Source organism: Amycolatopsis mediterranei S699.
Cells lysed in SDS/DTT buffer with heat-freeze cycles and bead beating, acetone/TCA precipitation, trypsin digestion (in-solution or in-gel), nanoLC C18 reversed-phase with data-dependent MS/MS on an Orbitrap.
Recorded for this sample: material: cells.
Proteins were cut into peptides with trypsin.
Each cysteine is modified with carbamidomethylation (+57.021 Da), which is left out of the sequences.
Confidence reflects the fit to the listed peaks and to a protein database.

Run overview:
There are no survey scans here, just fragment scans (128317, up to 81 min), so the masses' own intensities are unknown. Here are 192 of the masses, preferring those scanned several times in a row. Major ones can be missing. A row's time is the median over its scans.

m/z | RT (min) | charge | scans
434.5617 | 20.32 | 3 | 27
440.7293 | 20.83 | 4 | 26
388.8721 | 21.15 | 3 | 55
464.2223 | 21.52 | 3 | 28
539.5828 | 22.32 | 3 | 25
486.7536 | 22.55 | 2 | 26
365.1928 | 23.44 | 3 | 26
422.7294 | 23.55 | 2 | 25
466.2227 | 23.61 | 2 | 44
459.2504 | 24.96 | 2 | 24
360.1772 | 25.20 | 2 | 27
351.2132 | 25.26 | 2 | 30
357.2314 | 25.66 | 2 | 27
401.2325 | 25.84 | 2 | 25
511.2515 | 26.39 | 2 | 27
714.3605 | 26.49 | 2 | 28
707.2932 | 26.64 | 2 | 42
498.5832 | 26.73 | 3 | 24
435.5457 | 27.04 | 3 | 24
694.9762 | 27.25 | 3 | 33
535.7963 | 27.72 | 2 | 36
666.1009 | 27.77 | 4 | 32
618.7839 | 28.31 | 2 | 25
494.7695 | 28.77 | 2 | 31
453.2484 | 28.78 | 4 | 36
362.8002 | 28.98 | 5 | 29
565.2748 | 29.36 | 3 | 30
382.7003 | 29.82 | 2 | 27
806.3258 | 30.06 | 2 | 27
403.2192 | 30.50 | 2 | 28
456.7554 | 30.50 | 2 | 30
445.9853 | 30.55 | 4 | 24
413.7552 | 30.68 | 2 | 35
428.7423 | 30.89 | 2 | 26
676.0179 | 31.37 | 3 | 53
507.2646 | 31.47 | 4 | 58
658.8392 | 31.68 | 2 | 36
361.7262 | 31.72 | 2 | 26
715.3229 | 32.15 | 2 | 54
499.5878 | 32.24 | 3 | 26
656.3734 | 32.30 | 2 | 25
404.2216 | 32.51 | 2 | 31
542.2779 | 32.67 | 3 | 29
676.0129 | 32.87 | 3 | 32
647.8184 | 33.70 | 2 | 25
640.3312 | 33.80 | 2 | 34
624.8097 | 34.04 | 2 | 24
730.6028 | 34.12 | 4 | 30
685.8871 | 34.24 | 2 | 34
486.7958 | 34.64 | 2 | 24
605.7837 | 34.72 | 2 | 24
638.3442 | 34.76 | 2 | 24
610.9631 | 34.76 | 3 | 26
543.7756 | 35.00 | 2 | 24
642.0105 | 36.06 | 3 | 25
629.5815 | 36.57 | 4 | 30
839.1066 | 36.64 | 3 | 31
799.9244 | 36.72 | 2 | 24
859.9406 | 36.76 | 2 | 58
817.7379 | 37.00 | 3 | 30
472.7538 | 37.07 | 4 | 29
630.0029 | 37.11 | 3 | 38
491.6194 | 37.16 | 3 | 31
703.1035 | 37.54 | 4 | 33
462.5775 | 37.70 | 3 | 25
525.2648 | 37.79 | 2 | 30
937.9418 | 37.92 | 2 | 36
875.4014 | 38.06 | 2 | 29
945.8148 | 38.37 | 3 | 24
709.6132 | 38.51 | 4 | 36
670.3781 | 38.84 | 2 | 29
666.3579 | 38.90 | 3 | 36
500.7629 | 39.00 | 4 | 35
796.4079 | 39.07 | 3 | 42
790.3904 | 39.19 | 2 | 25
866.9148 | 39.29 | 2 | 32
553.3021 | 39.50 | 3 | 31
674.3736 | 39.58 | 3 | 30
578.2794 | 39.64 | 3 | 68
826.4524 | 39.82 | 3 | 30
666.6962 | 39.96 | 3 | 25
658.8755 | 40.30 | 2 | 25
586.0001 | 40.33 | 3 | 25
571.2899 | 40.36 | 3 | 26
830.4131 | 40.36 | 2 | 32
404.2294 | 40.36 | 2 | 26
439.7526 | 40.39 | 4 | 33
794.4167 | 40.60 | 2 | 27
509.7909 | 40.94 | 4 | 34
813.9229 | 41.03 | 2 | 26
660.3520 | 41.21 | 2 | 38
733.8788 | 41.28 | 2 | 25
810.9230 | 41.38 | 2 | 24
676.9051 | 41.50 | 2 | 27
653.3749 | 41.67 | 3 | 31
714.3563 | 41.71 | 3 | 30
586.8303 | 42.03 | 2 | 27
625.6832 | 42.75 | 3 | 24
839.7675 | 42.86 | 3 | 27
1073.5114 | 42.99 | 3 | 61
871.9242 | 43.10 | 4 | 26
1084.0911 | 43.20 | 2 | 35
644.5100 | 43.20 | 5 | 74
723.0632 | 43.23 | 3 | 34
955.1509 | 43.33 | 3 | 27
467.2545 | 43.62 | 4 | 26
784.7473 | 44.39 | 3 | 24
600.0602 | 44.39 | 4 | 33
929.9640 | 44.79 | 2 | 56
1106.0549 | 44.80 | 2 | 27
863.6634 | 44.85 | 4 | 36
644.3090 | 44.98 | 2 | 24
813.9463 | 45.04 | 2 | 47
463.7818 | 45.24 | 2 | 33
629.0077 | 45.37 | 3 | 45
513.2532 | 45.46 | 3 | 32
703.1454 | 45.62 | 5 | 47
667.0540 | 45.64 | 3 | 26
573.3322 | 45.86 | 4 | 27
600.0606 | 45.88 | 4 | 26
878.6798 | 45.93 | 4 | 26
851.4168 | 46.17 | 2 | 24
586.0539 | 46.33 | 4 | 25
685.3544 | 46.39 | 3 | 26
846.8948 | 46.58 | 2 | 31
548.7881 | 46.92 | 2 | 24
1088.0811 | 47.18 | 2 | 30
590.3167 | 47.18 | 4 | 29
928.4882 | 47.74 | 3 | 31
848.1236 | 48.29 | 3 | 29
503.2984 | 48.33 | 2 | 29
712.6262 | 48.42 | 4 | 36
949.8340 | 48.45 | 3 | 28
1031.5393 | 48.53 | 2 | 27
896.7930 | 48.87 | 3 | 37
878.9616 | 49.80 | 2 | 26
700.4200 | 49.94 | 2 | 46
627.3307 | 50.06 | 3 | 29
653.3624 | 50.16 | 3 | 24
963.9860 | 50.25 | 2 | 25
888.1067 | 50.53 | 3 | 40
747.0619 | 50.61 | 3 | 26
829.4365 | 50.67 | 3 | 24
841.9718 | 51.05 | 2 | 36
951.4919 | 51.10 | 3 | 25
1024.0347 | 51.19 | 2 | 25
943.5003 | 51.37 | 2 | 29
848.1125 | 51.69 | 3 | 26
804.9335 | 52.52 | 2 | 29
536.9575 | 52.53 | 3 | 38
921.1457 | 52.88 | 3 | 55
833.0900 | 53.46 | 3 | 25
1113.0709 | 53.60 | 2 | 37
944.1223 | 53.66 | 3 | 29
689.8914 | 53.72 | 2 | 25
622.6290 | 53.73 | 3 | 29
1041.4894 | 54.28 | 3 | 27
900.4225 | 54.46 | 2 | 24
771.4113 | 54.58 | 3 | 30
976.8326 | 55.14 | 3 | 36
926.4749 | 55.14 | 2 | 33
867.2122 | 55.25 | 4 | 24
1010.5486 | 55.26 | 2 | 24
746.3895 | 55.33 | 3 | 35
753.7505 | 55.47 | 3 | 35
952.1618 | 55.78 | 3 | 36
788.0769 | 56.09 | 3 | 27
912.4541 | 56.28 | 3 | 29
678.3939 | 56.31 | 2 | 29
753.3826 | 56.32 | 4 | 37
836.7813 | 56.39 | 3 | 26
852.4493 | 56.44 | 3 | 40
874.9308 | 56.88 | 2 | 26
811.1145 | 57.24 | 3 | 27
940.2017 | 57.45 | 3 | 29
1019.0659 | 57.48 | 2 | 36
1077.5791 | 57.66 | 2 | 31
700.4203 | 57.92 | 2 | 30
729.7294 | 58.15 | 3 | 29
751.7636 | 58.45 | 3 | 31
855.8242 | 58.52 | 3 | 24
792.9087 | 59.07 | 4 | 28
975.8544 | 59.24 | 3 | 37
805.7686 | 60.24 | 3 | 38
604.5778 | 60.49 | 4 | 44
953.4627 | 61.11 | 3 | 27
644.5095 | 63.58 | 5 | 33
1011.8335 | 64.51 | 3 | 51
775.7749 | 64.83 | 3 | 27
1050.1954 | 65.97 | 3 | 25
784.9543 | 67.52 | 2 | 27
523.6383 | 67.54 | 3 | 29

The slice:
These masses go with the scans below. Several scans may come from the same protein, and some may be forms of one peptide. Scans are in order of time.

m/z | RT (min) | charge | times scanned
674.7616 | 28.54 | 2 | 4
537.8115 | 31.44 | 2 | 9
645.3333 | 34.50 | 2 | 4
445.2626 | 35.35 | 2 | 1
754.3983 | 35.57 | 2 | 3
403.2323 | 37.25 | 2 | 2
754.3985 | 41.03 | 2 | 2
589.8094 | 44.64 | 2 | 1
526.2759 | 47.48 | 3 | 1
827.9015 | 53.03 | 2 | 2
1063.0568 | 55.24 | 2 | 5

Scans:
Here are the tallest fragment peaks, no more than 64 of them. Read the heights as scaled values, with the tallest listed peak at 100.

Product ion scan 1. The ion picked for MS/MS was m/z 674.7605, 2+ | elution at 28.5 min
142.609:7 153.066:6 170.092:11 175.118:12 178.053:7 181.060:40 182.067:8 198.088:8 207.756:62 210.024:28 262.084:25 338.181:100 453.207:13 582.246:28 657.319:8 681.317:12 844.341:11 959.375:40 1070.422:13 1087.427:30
What each peak is: nothing assigned
Likeliest peptide: unknown

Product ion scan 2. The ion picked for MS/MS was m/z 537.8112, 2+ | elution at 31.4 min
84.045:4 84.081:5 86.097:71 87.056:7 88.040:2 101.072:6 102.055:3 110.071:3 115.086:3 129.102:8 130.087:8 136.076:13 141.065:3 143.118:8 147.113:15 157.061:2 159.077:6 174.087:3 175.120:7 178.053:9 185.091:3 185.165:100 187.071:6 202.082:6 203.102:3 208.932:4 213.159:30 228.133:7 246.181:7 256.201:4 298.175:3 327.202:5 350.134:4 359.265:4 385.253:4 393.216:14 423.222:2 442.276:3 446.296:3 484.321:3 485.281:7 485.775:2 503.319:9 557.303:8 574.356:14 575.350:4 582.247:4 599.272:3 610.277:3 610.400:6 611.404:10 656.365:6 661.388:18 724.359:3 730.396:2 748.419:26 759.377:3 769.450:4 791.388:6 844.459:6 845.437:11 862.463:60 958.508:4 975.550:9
What each peak is: 147.113: y1, 246.181: y2, 359.265: y3, 446.296: y4, 503.319: y5, 574.356: y6, 661.388: y7, 748.419: y8, 862.463: y9, 975.550: y10, 213.159: b2, 327.202: b3, 129.102: y1-H2O, 130.087: y1-NH3, 844.459: y9-H2O, 845.437: y9-NH3, 423.222: y9-NH3^2, 185.165: a2, 141.065: internal SA-H2O, 159.077: internal SA, 174.087: internal NS-CO, 202.082: internal NS, 228.133: internal LN, 84.081: Imm-K-NH3, 86.097: Imm-L/I, 87.056: Imm-N
Likeliest peptide: VLNSSAGSLVK, probability 0.99
Protein: Histidine--tRNA ligase (hisS, A0A9R0NRP9)

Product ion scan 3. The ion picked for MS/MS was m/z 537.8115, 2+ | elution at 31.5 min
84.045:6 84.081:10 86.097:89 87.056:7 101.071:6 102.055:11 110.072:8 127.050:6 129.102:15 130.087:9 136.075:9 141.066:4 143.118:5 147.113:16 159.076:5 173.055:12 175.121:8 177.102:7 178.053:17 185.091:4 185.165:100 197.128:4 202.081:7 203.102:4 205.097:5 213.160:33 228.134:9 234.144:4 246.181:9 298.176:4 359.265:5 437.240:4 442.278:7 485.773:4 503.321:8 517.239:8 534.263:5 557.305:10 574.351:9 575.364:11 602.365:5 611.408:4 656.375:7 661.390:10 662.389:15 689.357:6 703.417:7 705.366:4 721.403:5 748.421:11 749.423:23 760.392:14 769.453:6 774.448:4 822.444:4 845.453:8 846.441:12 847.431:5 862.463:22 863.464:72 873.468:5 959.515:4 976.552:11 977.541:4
The same precursor as scan 2 and at about the same time. Shared peaks include scan 2's y1, y2, y3, y5, y6, y7, y8 and y9.
What each peak is: 147.113: y1, 246.181: y2, 359.265: y3, 503.321: y5, 574.351: y6, 661.390: y7, 748.421: y8, 862.463: y9, 213.160: b2, 129.102: y1-H2O, 130.087: y1-NH3, 185.165: a2, 141.066: internal SA-H2O, 159.076: internal SA, 202.081: internal NS, 228.134: internal LN, 84.081: Imm-K-NH3, 86.097: Imm-L/I, 87.056: Imm-N
Likeliest peptide: VLNSSAGSLVK, probability 0.99
Protein: Histidine--tRNA ligase (hisS, A0A9R0NRP9)

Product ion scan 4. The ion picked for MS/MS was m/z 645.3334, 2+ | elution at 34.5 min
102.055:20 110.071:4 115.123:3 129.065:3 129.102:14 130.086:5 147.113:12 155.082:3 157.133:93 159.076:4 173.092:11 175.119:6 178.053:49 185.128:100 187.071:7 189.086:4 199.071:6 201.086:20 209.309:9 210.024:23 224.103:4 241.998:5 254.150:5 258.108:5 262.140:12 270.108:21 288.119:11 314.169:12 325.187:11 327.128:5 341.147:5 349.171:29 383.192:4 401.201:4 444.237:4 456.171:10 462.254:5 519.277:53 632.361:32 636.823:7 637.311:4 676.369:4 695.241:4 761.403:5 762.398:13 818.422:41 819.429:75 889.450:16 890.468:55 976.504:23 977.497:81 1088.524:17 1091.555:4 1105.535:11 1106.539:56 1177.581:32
What each peak is: 147.113: y1, 262.140: y2, 349.171: y3, 462.254: y4, 519.277: y5, 632.361: y6, 761.403: y7, 818.422: y8, 1105.535: y11, 185.128: b2, 314.169: b3, 401.201: b4, 129.102: y1-H2O, 130.086: y1-NH3, 383.192: b4-H2O, 157.133: a2, 636.823: parent-NH3^2, 129.065: internal AG, 159.076: internal SA, 173.092: internal AE-CO, 187.071: internal GE, 201.086: internal AE, 258.108: internal AGE, 270.108: internal AES-H2O, 288.119: internal AES, 102.055: Imm-E
Likeliest peptide: LAESAGEIGLSDK, probability 0.99
Protein: Histidine--tRNA ligase (hisS, A0A9R0NRP9)

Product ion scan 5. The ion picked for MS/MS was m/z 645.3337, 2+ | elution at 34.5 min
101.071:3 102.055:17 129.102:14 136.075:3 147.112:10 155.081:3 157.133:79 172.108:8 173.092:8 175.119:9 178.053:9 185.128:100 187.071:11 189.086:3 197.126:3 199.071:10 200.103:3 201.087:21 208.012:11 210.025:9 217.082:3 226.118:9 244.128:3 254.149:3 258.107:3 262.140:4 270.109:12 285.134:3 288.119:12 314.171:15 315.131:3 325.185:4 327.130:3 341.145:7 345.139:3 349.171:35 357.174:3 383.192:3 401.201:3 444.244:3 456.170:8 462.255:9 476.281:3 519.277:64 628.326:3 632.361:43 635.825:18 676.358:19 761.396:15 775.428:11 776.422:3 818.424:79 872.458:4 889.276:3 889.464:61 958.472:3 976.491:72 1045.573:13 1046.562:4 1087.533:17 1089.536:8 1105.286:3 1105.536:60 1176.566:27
Same precursor as scan 4 and at about the same time. The peaks in common include that scan's y2, y3, y4, y5, y6, y7, y8 and y11.
What each peak is: 147.112: y1, 262.140: y2, 349.171: y3, 462.255: y4, 519.277: y5, 632.361: y6, 761.396: y7, 818.424: y8, 889.464: y9, 976.491: y10, 1105.536: y11, 1176.566: y12, 185.128: b2, 314.171: b3, 401.201: b4, 129.102: y1-H2O, 244.128: y2-H2O, 444.244: y4-H2O, 958.472: y10-H2O, 1087.533: y11-H2O, 383.192: b4-H2O, 157.133: a2, 173.092: internal AE-CO, 187.071: internal GE, 189.086: internal ES-CO, 199.071: internal ES-H2O, 201.087: internal AE, 217.082: internal ES, 258.107: internal AGE, 270.109: internal AES-H2O, 288.119: internal AES, 345.139: internal ESAG, 357.174: internal GEIG, 102.055: Imm-E
Likeliest peptide: LAESAGEIGLSDK, probability 0.99
Protein: Histidine--tRNA ligase (hisS, A0A9R0NRP9)

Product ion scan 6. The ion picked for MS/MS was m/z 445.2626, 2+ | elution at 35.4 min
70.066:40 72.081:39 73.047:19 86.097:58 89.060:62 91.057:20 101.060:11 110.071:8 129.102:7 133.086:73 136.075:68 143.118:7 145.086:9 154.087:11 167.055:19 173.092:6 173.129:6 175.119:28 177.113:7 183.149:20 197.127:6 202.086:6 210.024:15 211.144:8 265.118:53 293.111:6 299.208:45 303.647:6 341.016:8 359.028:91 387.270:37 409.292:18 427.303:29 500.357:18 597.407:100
What each peak is: 175.119: y1, 387.270: y3, 500.357: y4, 597.407: y5, 299.208: y5^2, 293.111: b2, 265.118: a2, 183.149: internal PI-CO, 211.144: internal PI, 70.066: Imm-P, 72.081: Imm-V, 86.097: Imm-L/I, 136.075: Imm-Y
Likeliest peptide: YEPIIVR, probability 0.95
Protein: Histidine--tRNA ligase (hisS, A0A9R0NRP9)

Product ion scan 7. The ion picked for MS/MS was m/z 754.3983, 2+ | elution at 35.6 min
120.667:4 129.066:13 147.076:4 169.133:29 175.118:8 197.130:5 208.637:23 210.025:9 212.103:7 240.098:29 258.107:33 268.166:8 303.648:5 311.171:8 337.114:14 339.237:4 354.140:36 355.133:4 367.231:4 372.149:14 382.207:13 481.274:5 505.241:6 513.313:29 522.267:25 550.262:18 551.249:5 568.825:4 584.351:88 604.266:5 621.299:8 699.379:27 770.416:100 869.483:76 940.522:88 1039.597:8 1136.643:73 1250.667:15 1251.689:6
What each peak is: 175.118: y1, 513.313: y5, 584.351: y6, 699.379: y7, 770.416: y8, 869.483: y9, 940.522: y10, 1039.597: y11, 1136.643: y12, 568.825: y12^2, 258.107: b2, 372.149: b3, 240.098: b2-H2O, 354.140: b3-H2O, 550.262: b5-H2O, 551.249: b5-NH3, 621.299: b6-H2O, 169.133: internal PV-CO, 197.130: internal PV, 212.103: internal NP, 268.166: internal PVA, 311.171: internal NPV, 367.231: internal PVAV, 382.207: internal NPVA
Likeliest peptide: EQNPVAVADAPAAVR, probability 0.99
Protein: Histidine--tRNA ligase (hisS, A0A9R0NRP9)

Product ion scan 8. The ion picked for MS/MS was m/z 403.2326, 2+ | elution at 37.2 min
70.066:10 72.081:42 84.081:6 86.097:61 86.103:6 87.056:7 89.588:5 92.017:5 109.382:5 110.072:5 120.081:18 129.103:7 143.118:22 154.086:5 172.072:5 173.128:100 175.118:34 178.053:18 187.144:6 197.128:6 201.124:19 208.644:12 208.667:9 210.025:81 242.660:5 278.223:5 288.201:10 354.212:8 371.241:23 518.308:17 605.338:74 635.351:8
What each peak is: 175.118: y1, 371.241: y3, 518.308: y4, 605.338: y5, 201.124: b2, 354.212: y3-NH3, 173.128: a2, 197.128: internal PV, 70.066: Imm-P, 72.081: Imm-V, 86.097: Imm-L/I, 120.081: Imm-F
Likeliest peptide: SLSFPVR, probability 0.95
Protein: Histidine--tRNA ligase (hisS, A0A9R0NRP9)

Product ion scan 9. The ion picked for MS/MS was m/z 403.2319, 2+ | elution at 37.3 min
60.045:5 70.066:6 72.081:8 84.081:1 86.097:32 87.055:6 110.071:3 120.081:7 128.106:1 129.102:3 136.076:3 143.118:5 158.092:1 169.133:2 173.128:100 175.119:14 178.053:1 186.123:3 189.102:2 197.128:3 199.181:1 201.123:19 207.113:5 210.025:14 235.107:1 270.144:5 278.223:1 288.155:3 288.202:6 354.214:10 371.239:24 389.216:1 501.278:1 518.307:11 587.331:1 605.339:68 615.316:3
Same precursor as scan 8 and at about the same time. Recurring here: scan 8's b2, y1, y3, y4 and y5.
What each peak is: 175.119: y1, 371.239: y3, 518.307: y4, 605.339: y5, 201.123: b2, 288.155: b3, 158.092: y1-NH3, 354.214: y3-NH3, 501.278: y4-NH3, 587.331: y5-H2O, 270.144: b3-H2O, 60.045: a1, 173.128: a2, 169.133: internal PV-CO, 197.128: internal PV, 207.113: internal SF-CO, 235.107: internal SF, 70.066: Imm-P, 72.081: Imm-V, 86.097: Imm-L/I, 120.081: Imm-F
Likeliest peptide: SLSFPVR, probability 0.98
Protein: Histidine--tRNA ligase (hisS, A0A9R0NRP9)

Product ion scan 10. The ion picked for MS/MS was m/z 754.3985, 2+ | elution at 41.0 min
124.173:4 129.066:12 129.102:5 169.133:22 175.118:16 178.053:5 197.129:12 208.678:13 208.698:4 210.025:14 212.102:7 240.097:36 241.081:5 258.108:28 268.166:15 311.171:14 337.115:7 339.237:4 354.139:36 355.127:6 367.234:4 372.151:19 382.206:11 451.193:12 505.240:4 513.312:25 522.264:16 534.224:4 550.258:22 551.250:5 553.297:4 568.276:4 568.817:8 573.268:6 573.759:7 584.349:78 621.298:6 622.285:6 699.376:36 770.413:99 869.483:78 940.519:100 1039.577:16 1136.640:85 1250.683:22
Same precursor as scan 7, but 5 min later. Shared peaks include scan 7's y5, y6, y7, y8, y9, y10, y11 and y12.
What each peak is: 175.118: y1, 513.312: y5, 584.349: y6, 699.376: y7, 770.413: y8, 869.483: y9, 940.519: y10, 1039.577: y11, 1136.640: y12, 1250.683: y13, 258.108: b2, 372.151: b3, 568.276: b5, 240.097: b2-H2O, 241.081: b2-NH3, 354.139: b3-H2O, 355.127: b3-NH3, 451.193: b4-H2O, 550.258: b5-H2O, 551.250: b5-NH3, 621.298: b6-H2O, 622.285: b6-NH3, 169.133: internal PV-CO, 197.129: internal PV, 212.102: internal NP, 268.166: internal PVA, 311.171: internal NPV, 367.234: internal PVAV, 382.206: internal NPVA, 553.297: internal PVAVAD
Likeliest peptide: EQNPVAVADAPAAVR, probability 0.99
Protein: Histidine--tRNA ligase (hisS, A0A9R0NRP9)

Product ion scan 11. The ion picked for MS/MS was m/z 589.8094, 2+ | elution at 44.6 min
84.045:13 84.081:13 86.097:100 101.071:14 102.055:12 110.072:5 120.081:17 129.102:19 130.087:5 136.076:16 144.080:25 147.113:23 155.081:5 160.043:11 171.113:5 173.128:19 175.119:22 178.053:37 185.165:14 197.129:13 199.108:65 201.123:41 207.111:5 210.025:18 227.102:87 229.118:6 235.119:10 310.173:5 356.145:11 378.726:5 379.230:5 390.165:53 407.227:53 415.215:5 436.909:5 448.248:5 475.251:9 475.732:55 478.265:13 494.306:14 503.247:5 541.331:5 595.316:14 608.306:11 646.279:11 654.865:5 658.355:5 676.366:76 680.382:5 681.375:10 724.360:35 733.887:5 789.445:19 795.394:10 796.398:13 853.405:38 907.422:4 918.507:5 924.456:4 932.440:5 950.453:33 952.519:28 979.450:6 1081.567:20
What each peak is: 147.113: y1, 310.173: y2, 407.227: y3, 478.265: y4, 676.366: y6, 789.445: y7, 952.519: y8, 1081.567: y9, 227.102: b2, 390.165: b3, 503.247: b4, 129.102: y1-H2O, 130.087: y1-NH3, 658.355: y6-H2O, 199.108: a2, 475.251: a4, 84.045: Imm-E-H2O, 84.081: Imm-K-NH3, 86.097: Imm-L/I, 102.055: Imm-E, 136.076: Imm-Y
Likeliest peptide: PEYLPTAPYK, probability 0.99
Protein: Histidine--tRNA ligase (hisS, A0A9R0NRP9)
Probably co-isolated: DLPEEFTATR [z=2] - 175.119: y1, 229.118: b2, 448.248: y4, 595.316: y5, 724.360: y6, 853.405: y7, 950.453: y8

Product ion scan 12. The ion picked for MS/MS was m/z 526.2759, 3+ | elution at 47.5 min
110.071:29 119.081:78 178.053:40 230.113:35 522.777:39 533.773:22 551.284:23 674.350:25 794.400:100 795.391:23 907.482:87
What each peak is: 794.400: y6, 907.482: y7, 522.777: y8^2, 551.284: y9^2, 674.350: y11^2, 230.113: b2, 110.071: Imm-H
Likeliest peptide: TQVFGHLYDVLER, probability 0.90
Protein: Histidine--tRNA ligase (hisS, A0A9R0NRP9)

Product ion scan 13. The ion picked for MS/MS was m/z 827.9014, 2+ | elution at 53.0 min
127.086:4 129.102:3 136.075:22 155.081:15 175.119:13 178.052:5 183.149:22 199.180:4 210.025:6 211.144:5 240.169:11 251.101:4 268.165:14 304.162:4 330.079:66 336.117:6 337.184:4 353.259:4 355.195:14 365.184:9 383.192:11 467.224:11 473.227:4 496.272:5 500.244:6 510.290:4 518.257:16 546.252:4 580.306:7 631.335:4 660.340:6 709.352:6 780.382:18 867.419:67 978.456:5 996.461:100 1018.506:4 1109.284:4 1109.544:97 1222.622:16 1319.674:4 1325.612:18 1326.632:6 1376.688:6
What each peak is: 175.119: y1, 304.162: y2, 467.224: y3, 580.306: y4, 709.352: y5, 780.382: y6, 867.419: y7, 996.461: y8, 1109.544: y9, 1222.622: y10, 1319.674: y11, 660.340: y11^2, 1376.688: y12, 336.117: b3, 546.252: b5, 978.456: y8-H2O, 251.101: a2, 518.257: a5, 127.086: internal GP-CO, 155.081: internal GP, 183.149: internal PI-CO, 211.144: internal PI, 268.165: internal GPI, 383.192: internal DGPI, 136.075: Imm-Y
Likeliest peptide: YDGPILESAEIYER, probability 0.99
Protein: Histidine--tRNA ligase (hisS, A0A9R0NRP9)

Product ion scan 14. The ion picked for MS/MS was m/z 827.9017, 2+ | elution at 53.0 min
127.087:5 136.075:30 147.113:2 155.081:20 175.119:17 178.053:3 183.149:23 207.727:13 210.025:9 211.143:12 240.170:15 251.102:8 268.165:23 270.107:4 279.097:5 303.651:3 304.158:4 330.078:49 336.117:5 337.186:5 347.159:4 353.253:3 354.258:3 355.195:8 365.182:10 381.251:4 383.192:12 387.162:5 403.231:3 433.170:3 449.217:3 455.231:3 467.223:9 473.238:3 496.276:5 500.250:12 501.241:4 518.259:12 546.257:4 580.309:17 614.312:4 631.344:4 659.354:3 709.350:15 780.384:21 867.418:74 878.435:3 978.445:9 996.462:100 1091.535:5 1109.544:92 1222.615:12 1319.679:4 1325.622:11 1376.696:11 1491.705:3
The same precursor as scan 13 and at about the same time. Recurring here: that scan's y5, y6, y7, y8, y9, y10, y11 and y12.
What each peak is: 175.119: y1, 304.158: y2, 467.223: y3, 580.309: y4, 709.350: y5, 780.384: y6, 867.418: y7, 996.462: y8, 1109.544: y9, 1222.615: y10, 1319.679: y11, 1376.696: y12, 279.097: b2, 336.117: b3, 433.170: b4, 546.257: b5, 449.217: y3-H2O, 978.445: y8-H2O, 1091.535: y9-H2O, 251.102: a2, 518.259: a5, 127.087: internal GP-CO, 155.081: internal GP, 183.149: internal PI-CO, 211.143: internal PI, 268.165: internal GPI, 270.107: internal DGP, 381.251: internal GPIL, 383.192: internal DGPI, 136.075: Imm-Y
Likeliest peptide: YDGPILESAEIYER, probability 0.99
Protein: Histidine--tRNA ligase (hisS, A0A9R0NRP9)

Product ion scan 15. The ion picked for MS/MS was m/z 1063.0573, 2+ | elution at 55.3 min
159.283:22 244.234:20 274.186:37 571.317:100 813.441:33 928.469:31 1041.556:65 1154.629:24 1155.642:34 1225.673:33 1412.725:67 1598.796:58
What each peak is: 274.186: y2, 571.317: y5, 813.441: y7, 928.469: y8, 1041.556: y9, 1154.629: y10, 1225.673: y11, 1155.642: y10 13C
Likeliest peptide: LAETLDAGEALLDELPAEVR, probability 0.90
Protein: Histidine--tRNA ligase (hisS, A0A9R0NRP9)

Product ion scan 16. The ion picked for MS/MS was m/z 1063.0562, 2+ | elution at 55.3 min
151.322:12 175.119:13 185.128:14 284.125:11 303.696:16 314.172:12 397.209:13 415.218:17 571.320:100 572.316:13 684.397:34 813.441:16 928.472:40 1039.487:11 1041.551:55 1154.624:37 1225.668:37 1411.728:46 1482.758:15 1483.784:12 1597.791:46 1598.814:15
Same precursor as scan 15 and at about the same time. Recurring here: scan 15's y5, y7, y8, y9, y10 and y11.
What each peak is: 175.119: y1, 571.320: y5, 684.397: y6, 813.441: y7, 928.472: y8, 1041.551: y9, 1154.624: y10, 1225.668: y11, 1411.728: y13, 1482.758: y14, 1597.791: y15, 185.128: b2, 314.172: b3, 415.218: b4, 397.209: b4-H2O
Likeliest peptide: LAETLDAGEALLDELPAEVR, probability 0.99
Protein: Histidine--tRNA ligase (hisS, A0A9R0NRP9)

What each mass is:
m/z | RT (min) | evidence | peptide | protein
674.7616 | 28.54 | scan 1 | unlabelled | -
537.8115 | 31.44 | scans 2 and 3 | VLNSSAGSLVK | hisS
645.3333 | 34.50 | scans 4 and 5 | LAESAGEIGLSDK | hisS
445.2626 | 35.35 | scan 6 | YEPIIVR | hisS
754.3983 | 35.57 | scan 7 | EQNPVAVADAPAAVR | hisS
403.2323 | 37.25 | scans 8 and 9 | SLSFPVR | hisS
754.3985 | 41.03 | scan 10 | EQNPVAVADAPAAVR | hisS
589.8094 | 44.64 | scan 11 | PEYLPTAPYK | hisS
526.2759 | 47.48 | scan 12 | TQVFGHLYDVLER | hisS
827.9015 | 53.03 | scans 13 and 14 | YDGPILESAEIYER | hisS
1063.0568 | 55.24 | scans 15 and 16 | LAETLDAGEALLDELPAEVR | hisS

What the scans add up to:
- Scans 2, 3, 4, 5, 6, 7, 8, 9, 10, 11, 12, 13, 14, 15 and 16: 9 peptides of Histidine--tRNA ligase (hisS, A0A9R0NRP9). These scans cover residues 2-11, 25-37, 43-56, 98-104, 205-217, 222-241, 249-266 and 411-425 of its 429 residues.